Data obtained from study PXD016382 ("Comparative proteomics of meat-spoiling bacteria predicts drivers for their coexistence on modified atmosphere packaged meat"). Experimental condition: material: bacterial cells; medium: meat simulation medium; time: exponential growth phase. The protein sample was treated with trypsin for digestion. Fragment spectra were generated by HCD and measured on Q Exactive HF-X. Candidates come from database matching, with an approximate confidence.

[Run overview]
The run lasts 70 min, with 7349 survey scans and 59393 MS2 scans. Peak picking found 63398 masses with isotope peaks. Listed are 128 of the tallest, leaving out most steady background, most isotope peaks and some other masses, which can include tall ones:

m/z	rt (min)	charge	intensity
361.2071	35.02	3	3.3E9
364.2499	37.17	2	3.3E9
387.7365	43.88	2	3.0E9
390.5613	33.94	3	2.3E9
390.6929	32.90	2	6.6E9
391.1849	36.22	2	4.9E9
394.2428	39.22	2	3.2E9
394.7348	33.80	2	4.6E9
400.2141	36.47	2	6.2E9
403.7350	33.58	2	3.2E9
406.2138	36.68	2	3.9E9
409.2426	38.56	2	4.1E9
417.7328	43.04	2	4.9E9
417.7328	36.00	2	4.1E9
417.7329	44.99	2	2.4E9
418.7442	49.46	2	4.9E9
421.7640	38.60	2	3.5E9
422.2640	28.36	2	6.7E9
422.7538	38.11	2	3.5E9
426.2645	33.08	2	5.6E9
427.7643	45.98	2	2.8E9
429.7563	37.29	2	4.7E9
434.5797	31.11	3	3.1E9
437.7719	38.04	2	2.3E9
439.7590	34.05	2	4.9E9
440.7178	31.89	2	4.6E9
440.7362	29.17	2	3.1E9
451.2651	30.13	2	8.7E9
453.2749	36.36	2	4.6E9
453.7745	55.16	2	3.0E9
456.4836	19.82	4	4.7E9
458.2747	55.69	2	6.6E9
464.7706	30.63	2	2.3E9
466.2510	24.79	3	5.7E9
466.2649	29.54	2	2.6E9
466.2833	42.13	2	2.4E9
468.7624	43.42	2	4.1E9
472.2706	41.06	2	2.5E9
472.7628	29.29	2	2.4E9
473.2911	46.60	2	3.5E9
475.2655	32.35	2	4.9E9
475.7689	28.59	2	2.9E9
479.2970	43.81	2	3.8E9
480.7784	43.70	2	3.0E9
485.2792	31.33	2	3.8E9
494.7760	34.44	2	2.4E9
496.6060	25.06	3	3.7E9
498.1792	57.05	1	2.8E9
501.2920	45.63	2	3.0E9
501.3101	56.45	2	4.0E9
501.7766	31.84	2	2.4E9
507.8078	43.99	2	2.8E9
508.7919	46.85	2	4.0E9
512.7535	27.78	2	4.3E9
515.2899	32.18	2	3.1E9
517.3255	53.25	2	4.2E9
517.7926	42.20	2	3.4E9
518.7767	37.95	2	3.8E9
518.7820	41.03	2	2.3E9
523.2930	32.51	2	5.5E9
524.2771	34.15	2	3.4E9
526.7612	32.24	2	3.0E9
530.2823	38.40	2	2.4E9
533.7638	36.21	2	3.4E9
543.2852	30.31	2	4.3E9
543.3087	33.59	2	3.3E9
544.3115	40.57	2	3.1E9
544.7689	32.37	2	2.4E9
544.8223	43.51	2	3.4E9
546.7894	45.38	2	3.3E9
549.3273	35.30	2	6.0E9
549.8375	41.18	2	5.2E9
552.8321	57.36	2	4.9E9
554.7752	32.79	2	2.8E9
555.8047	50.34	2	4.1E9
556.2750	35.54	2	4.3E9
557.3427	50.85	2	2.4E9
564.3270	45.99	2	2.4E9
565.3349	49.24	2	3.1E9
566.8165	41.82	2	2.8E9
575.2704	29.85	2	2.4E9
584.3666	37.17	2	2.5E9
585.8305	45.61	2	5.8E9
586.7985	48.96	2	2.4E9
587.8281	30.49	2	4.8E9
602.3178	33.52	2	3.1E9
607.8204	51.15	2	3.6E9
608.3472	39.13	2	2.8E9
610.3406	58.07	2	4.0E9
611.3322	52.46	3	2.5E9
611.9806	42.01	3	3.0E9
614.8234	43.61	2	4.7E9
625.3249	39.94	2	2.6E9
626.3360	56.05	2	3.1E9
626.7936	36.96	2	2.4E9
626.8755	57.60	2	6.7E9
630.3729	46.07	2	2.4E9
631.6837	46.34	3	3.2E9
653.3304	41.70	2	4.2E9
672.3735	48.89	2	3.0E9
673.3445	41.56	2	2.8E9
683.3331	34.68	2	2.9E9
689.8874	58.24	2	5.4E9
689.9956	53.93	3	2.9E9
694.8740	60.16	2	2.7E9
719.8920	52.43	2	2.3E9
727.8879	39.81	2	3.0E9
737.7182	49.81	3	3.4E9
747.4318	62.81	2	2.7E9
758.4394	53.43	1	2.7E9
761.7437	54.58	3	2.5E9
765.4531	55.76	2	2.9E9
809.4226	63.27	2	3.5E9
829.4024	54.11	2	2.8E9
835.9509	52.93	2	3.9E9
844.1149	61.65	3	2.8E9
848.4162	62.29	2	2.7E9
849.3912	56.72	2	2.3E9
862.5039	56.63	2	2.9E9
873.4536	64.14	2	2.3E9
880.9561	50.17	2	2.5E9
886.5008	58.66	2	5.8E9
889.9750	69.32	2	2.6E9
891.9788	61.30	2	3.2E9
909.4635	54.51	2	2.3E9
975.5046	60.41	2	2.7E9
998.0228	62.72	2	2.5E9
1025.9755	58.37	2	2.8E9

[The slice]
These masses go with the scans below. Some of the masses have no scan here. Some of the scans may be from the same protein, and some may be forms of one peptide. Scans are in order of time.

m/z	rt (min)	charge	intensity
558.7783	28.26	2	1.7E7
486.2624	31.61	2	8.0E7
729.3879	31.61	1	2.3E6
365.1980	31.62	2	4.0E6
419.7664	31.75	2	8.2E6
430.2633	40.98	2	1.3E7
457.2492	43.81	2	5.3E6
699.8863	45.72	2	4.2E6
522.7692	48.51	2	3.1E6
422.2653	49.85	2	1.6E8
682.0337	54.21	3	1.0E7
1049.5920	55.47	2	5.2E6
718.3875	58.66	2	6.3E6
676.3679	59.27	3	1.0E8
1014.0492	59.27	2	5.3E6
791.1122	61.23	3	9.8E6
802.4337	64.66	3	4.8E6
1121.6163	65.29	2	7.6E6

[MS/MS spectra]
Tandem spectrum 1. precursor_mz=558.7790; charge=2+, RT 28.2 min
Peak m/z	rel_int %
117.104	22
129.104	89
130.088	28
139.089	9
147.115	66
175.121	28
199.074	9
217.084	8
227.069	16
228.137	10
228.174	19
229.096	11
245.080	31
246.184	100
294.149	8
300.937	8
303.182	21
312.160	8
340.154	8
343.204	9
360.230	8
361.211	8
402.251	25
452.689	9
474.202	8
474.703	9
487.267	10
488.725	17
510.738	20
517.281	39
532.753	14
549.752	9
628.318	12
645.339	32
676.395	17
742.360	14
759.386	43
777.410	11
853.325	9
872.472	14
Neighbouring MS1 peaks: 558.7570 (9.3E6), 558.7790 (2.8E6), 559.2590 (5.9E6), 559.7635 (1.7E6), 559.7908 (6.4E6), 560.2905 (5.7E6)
Leading candidate: EDLNQDVQR, probable
Explained peaks:
175.121  y1
217.084  a2
227.069  b2-H2O
245.080  b2
303.182  y2
340.154  b3-H2O
402.251  y3
517.281  y4
628.318  y5-NH3
645.339  y5
742.360  y6-NH3
759.386  y6
872.472  y7

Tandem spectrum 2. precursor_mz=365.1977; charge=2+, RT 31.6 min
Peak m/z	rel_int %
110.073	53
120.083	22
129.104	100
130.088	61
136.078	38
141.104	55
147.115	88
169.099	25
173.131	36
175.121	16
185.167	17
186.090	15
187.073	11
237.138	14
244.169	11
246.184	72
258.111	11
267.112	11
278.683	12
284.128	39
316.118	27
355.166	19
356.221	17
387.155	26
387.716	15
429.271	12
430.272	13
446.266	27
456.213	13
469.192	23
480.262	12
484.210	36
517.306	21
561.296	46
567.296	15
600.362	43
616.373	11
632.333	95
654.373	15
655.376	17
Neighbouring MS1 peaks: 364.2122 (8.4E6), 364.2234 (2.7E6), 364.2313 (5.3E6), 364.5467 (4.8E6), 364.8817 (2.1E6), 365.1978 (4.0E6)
Leading candidate: PADAEVK, confident
Explained peaks:
129.104  y1-H2O
130.088  y1-NH3
141.104  a2
147.115  y1
169.099  b2
187.073  AD internal
246.184  y2
258.111  ADA internal
284.128  b3
316.118  DAE internal
355.166  b4
387.155  ADAE internal
446.266  y4
456.213  a5
484.210  b5
561.296  y5
632.333  y6

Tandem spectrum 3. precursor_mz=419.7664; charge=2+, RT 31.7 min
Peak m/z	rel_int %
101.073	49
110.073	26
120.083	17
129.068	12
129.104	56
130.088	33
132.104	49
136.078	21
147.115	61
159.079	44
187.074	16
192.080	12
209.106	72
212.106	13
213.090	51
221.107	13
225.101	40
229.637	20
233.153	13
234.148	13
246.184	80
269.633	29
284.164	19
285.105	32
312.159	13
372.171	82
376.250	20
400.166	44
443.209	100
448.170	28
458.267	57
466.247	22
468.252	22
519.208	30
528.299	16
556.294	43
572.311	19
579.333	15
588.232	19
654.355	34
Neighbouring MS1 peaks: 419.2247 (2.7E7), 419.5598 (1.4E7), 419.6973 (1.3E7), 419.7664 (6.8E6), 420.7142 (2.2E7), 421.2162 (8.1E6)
Leading candidate: SHQLLLK, confident
Explained peaks:
101.073  immonium Q
110.073  immonium H
129.104  y1-H2O
130.088  y1-NH3
147.115  y1
225.101  b2
376.250  y6²⁺
466.247  b4
579.333  b5

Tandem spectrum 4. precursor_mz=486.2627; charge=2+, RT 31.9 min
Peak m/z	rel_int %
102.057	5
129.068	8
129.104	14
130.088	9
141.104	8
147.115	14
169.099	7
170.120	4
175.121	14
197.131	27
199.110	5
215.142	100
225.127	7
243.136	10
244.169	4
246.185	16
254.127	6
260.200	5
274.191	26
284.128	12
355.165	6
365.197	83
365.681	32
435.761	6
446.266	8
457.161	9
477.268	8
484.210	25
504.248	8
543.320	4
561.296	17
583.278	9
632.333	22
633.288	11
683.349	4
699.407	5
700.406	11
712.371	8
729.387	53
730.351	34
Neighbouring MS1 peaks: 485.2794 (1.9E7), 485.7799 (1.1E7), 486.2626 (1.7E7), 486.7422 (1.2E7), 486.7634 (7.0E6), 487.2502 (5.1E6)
Against scan 2, the neutral mass is about 242.13 Da heavier. The two peak together, so the shorter may have broken off the longer in the ion source. The peaks in common include scan 2's y1, y2, y4, y5 and y6.
Leading candidate: EIPADAEVK, confident
Explained peaks:
102.057  a1
129.104  y1-H2O
130.088  y1-NH3
141.104  PA-CO internal
147.115  y1
169.099  PA internal
215.142  a2
225.127  b2-H2O
243.136  b2
246.185  y2
284.128  PAD internal
355.165  PADA internal
365.197  y7²⁺
446.266  y4
484.210  PADAE internal
561.296  y5
583.278  PADAEV internal
632.333  y6
729.387  y7

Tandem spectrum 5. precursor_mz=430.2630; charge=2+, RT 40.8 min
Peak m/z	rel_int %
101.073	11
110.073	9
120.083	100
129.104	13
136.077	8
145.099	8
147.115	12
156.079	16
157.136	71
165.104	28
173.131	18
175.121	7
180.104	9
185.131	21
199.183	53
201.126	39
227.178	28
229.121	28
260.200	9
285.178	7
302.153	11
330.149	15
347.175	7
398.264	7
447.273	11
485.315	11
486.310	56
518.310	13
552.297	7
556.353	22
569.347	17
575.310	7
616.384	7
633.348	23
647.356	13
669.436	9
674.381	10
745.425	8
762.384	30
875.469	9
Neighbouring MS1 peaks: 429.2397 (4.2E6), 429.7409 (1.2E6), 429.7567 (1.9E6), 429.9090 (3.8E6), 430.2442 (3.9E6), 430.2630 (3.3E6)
Leading candidate: LLM[Oxidation]PTLR, probable
Explained peaks:
175.121  y1
199.183  a2
227.178  b2
486.310  y4
633.348  y5

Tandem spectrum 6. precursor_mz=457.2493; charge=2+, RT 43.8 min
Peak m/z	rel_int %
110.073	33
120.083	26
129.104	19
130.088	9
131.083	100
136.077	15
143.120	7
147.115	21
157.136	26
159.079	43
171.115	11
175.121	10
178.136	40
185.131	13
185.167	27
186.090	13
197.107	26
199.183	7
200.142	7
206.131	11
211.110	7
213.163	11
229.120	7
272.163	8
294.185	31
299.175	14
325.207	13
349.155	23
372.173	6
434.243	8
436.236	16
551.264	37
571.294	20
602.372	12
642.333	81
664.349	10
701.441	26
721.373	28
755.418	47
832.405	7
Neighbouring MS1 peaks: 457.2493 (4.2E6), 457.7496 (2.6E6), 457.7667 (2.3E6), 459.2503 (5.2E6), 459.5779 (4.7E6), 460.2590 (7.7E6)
Leading candidate: SAIANYFK, confident
Explained peaks:
120.083  immonium F
129.104  y1-H2O
130.088  y1-NH3
131.083  a2
136.077  immonium Y
147.115  y1
157.136  AI-CO internal
159.079  b2
185.131  AI internal
186.090  AN internal
272.163  b3
294.185  y2
299.175  IAN internal
349.155  ANY internal
571.294  y4
642.333  y5
755.418  y6

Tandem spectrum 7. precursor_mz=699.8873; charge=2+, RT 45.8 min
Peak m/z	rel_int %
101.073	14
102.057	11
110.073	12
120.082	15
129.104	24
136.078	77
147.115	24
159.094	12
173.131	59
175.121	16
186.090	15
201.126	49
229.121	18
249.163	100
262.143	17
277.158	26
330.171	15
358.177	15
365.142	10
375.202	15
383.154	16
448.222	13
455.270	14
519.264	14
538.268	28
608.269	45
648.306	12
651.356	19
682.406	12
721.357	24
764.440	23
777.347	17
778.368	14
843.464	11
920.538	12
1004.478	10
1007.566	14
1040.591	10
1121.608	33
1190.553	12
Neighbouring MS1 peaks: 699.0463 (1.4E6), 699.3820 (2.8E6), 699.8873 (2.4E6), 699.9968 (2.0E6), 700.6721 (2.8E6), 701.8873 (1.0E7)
Leading candidate: YINSGVLLYNNK as its M+1 isotope, confident
Explained peaks:
129.104  y1-H2O
136.078  immonium Y
147.115  y1
249.163  a2
277.158  b2
358.177  y3-NH3
375.202  y3
538.268  y4
651.356  y5
764.440  y6
920.538  y8
1007.566  y9
1121.608  y10

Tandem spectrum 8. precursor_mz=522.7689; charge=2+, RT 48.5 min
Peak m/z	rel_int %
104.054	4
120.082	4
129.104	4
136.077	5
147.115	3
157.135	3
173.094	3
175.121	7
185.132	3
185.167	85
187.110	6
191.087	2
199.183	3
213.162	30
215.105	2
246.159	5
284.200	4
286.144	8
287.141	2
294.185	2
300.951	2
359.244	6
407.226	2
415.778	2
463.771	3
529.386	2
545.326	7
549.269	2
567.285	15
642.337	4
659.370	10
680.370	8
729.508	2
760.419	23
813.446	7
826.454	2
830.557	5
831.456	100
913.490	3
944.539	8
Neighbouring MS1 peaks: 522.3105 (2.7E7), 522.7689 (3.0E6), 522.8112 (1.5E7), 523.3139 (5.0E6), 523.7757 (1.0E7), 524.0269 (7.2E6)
Against scan 6, this peptide measures about 131.04 Da heavier. Recurring here: scan 6's y1, y2 and y5.
Leading candidate: MSAIANYFK, probable
Explained peaks:
104.054  immonium M
120.082  immonium F
129.104  y1-H2O
136.077  immonium Y
147.115  y1
191.087  a2
294.185  y2
642.337  y5
826.454  y7
913.490  y8
Likely interfering peptide: VIATNWLAR (2+, m/z 522.31): y1 175.121, b2 213.162, y2 246.159, b3 284.200, y3 359.244, y4 545.326, y5 659.370, y6 760.419, y7 831.456, y8 944.539

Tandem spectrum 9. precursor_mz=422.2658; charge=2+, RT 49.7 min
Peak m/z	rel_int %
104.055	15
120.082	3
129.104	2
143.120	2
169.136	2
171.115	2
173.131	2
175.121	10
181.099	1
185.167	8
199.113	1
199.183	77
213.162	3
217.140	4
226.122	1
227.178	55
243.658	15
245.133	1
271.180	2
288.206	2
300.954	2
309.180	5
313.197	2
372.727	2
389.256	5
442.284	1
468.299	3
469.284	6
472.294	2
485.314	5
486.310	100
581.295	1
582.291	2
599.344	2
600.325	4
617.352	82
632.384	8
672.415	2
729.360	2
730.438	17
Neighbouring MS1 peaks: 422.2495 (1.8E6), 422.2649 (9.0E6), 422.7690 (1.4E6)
Compared with scan 5, the neutral mass is about 15.99 Da lighter. Recurring here: scan 5's b2, y1 and y4. Shifted by that mass: scan 5's y5 to 617.352.
Leading candidate: LLMPTLR, confident
Explained peaks:
104.055  immonium M
175.121  y1
199.183  a2
217.140  LM-CO internal
227.178  b2
243.658  y4²⁺
245.133  LM internal
271.180  y2-NH3
288.206  y2
309.180  y5²⁺
389.256  y3
468.299  y4-H2O
469.284  y4-NH3
486.310  y4
599.344  y5-H2O
600.325  y5-NH3
617.352  y5
730.438  y6

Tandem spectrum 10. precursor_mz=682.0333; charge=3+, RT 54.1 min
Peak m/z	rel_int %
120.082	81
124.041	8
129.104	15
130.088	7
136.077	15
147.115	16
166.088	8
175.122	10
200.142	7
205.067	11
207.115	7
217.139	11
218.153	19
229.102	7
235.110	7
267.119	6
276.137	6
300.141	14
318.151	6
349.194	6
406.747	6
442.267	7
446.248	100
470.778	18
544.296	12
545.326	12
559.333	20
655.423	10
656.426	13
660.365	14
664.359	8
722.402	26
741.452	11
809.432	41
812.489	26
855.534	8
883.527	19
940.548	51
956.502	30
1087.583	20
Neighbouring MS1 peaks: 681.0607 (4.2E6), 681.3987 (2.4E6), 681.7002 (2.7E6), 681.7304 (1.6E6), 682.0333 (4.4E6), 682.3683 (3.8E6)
Leading candidate: AGFIRPVAAGM[Oxidation]FSYLPMAK as its M+1 isotope, confident
Explained peaks:
120.082  immonium F
129.104  y1-H2O
130.088  y1-NH3
136.077  immonium Y
147.115  y1
200.142  y2-H2O
205.067  GM[Oxidation] internal
207.115  FS-CO internal
218.153  y2
229.102  PM internal
235.110  FS internal
276.137  b3
300.141  PMA internal
349.194  y3
406.747  b8²⁺
442.267  b9²⁺
446.248  y4
470.778  b10²⁺
544.296  b11²⁺
545.326  b5
559.333  y5
660.365  precursor-CH4SO³⁺
722.402  y6
741.452  b7
809.432  y7
812.489  b8
855.534  a9
883.527  b9
940.548  b10
956.502  y8
1087.583  b11

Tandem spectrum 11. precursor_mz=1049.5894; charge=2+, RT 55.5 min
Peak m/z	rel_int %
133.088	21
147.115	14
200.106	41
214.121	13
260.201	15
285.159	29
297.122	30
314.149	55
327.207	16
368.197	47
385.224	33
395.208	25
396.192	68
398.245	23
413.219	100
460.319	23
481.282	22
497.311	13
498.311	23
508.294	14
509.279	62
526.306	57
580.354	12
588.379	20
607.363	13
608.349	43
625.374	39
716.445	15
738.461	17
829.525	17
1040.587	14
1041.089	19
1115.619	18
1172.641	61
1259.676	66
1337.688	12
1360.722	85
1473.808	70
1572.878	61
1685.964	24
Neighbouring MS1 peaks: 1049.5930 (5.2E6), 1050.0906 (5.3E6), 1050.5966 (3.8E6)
Leading candidate: QANVIVLTSGGNDLQQSLLK, confident
Explained peaks:
147.115  y1
200.106  b2
214.121  NV internal
260.201  y2
285.159  ANV internal
297.122  b3-NH3
314.149  b3
327.207  NVI internal
385.224  a4
395.208  b4-H2O
396.192  b4-NH3
398.245  ANVI internal
413.219  b4
460.319  y4
498.311  a5
508.294  b5-H2O
509.279  b5-NH3
526.306  b5
588.379  y5
607.363  b6-H2O
608.349  b6-NH3
625.374  b6
716.445  y6
738.461  b7
829.525  y7
1040.587  b11
1115.619  y10
1172.641  y11
1259.676  y12
1360.722  y13
1473.808  y14
1572.878  y15
1685.964  y16

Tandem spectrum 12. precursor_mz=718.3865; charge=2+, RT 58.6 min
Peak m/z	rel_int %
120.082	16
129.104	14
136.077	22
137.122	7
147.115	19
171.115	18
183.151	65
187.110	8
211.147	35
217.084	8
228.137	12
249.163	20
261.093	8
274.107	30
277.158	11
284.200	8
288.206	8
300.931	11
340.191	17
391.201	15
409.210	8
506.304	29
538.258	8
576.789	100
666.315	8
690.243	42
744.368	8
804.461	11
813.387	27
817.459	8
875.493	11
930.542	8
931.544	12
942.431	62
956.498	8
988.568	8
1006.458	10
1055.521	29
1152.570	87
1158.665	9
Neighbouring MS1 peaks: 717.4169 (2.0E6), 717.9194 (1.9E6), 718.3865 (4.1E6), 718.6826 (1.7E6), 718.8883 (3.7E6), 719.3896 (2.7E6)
Leading candidate: LGIPIEFQEFDK, confident
Explained peaks:
120.082  immonium F
129.104  y1-H2O
147.115  y1
171.115  b2
183.151  IP-CO internal
211.147  IP internal
284.200  b3
340.191  PIE internal
391.201  y3-H2O
409.210  y3
538.258  y4
576.789  y9²⁺
666.315  y5
744.368  PIEFQE internal
813.387  y6
942.431  y7
1055.521  y8
1152.570  y9

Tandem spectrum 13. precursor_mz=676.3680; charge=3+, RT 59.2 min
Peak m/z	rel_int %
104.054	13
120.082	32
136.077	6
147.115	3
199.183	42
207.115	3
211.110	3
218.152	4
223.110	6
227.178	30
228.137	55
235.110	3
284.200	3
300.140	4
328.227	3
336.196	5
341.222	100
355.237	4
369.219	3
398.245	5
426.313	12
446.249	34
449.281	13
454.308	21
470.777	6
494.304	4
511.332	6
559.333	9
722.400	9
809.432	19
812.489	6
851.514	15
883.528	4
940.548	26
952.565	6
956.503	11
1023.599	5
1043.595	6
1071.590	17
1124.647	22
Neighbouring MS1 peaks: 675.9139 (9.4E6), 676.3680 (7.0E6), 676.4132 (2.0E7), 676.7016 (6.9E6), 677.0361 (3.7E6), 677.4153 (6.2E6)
Leading candidate: AGFIRPVAAGMFSYLPMAK, confident
Explained peaks:
104.054  immonium M
120.082  immonium F
136.077  immonium Y
147.115  y1
218.152  y2
300.140  PMA internal
446.249  y4
470.777  b10²⁺
559.333  y5
722.400  y6
809.432  y7
812.489  b8
883.528  b9
940.548  b10
956.503  y8
1043.595  a11
1071.590  b11
Likely interfering peptide: IITATPFIAYIK (2+, m/z 675.91): b2 227.178, b3 328.227, y4 494.304, y7 851.514, y8 952.565, y9 1023.599, y10 1124.647

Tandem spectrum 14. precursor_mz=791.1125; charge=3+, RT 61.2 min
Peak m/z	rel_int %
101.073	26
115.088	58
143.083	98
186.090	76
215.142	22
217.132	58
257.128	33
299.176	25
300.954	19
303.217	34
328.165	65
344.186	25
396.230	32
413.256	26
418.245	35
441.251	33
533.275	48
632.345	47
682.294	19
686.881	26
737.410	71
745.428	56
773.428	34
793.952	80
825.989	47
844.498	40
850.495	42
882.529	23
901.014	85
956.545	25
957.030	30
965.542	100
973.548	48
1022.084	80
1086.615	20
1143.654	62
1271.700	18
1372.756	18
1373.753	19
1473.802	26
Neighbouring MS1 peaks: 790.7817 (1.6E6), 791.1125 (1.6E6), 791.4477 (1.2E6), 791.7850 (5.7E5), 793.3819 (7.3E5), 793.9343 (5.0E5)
Leading candidate: VAGQ[Deamidated]LEALLTTQGLEVLVDDRK as its M+2 isotope, likely; or VAGQLEALLTTQGLEVLVDDRK as its M+3 isotope, unlikely
The 1 Da shift has two readings: isotope or deamidation.
Explained peaks (first sequence):
101.073  immonium Q
299.176  QGL internal
303.217  y2
418.245  y3
533.275  y4
632.345  y5
686.881  y12²⁺
737.410  y13²⁺
745.428  y6
793.952  y14²⁺
844.498  y7
850.495  y15²⁺
973.548  y8
1086.615  y9
1143.654  y10
1271.700  y11
1372.756  y12
1373.753  y12 isotope
1473.802  y13

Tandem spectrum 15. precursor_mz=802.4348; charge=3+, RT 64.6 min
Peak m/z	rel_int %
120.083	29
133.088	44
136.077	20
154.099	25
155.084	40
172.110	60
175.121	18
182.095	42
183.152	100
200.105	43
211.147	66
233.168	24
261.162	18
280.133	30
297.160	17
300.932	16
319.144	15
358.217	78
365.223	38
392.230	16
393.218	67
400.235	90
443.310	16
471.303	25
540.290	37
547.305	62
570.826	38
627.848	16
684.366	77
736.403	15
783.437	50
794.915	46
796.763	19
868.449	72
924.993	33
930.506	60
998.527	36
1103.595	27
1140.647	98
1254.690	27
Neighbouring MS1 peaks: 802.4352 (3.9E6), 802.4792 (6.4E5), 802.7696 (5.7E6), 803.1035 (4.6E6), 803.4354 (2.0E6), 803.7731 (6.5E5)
Leading candidate: QAPIFIFGNYNPLFVHFPQR, confident
Explained peaks:
120.083  immonium F
136.077  immonium Y
172.110  a2
175.121  y1
182.095  b2-H2O
183.152  PI-CO internal
200.105  b2
211.147  PI internal
233.168  IF-CO internal
261.162  IF internal
280.133  b3-NH3
297.160  b3
319.144  FGN internal
358.217  PIF internal
392.230  b4-H2O
393.218  b4-NH3
400.235  y3
471.303  PIFI internal
540.290  b5-NH3
547.305  y4
570.826  y9²⁺
627.848  y10²⁺
684.366  y5
783.437  y6
794.915  y13²⁺
796.763  precursor-NH3³⁺
868.449  y14²⁺
924.993  y15²⁺
930.506  y7
998.527  y16²⁺
1103.595  y18²⁺
1140.647  y9
1254.690  y10

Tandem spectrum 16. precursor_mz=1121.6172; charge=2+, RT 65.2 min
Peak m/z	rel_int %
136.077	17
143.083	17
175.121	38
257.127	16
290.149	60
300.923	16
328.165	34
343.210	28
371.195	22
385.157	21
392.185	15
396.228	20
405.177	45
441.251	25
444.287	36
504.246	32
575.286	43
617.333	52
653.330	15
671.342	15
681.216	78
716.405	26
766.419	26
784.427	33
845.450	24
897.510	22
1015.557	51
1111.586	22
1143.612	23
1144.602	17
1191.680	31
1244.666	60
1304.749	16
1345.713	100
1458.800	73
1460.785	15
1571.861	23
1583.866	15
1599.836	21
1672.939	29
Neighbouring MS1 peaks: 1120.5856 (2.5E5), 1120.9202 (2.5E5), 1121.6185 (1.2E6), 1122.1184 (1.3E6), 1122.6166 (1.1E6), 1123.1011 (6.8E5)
Leading candidate: VAGQ[Deamidated]LEALLTTQGLEVLVDDR as its M+1 isotope, probable
Explained peaks:
175.121  y1
290.149  y2
371.195  AGQ[Deamidated]L internal
405.177  y3
504.246  y4
617.333  y5
653.330  b7-NH3
716.405  y6
766.419  b8-NH3
845.450  y7
1015.557  y9
1143.612  y10
1244.666  y11
1345.713  y12
1458.800  y13

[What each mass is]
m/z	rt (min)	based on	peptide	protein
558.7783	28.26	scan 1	EDLNQDVQR	Lysophospholipase (A0A9Q3SXN5)
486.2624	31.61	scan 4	EIPADAEVK	proS
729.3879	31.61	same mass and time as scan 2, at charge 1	PADAEVK	proS
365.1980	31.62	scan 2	PADAEVK	proS
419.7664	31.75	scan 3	SHQLLLK	proS
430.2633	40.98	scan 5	LLM[Oxidation]PTLR	proS
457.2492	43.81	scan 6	SAIANYFK	Xanthine/uracil/thiamine/ascorbate permease family protein (A0ABP2B198)
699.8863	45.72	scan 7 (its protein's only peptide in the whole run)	YINSGVLLYNNK as its M+1 isotope	Glycosyltransferase (A0ABP2B993) (rests on one peptide)
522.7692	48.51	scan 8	MSAIANYFK	Xanthine/uracil/thiamine/ascorbate permease family protein (A0ABP2B198)
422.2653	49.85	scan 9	LLMPTLR	proS
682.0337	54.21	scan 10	AGFIRPVAAGM[Oxidation]FSYLPMAK as its M+1 isotope	proS
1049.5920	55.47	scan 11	QANVIVLTSGGNDLQQSLLK	Lysophospholipase (A0A9Q3SXN5)
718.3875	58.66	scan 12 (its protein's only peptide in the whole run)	LGIPIEFQEFDK	Glycosyltransferase (A0ABP2B993) (rests on one peptide)
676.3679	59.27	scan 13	AGFIRPVAAGMFSYLPMAK	proS
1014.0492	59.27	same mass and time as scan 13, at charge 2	AGFIRPVAAGMFSYLPMAK	proS
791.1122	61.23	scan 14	VAGQ[Deamidated]LEALLTTQGLEVLVDDRK as its M+2 isotope (uncertain)	a variant or close relative of proS
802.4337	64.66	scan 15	QAPIFIFGNYNPLFVHFPQR	Lysophospholipase (A0A9Q3SXN5)
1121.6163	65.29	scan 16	VAGQ[Deamidated]LEALLTTQGLEVLVDDR as its M+1 isotope	a variant or close relative of proS

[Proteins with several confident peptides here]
- Scans 1, 11 and 15: 3 peptides of Lysophospholipase (KIJ12_04920, A0A9Q3SXN5). These scans cover residues 118-137 and 175-203 of its 308 residues.
- Scans 2, 3, 4, 5, 9, 10, 13, 14 and 16: 7 peptides of Proline--tRNA ligase (proS, A0ABN1PZN9) or of its close relatives.
- Scans 6 and 8: 2 peptides of Xanthine/uracil/thiamine/ascorbate permease family protein (C122C_1941, A0ABP2B198). These scans cover residues 1-9 of its 435 residues.
- Scans 7 and 12: 2 peptides of Glycosyltransferase (C122C_1331, A0ABP2B993). These scans cover residues 93-104 and 163-174 of its 285 residues.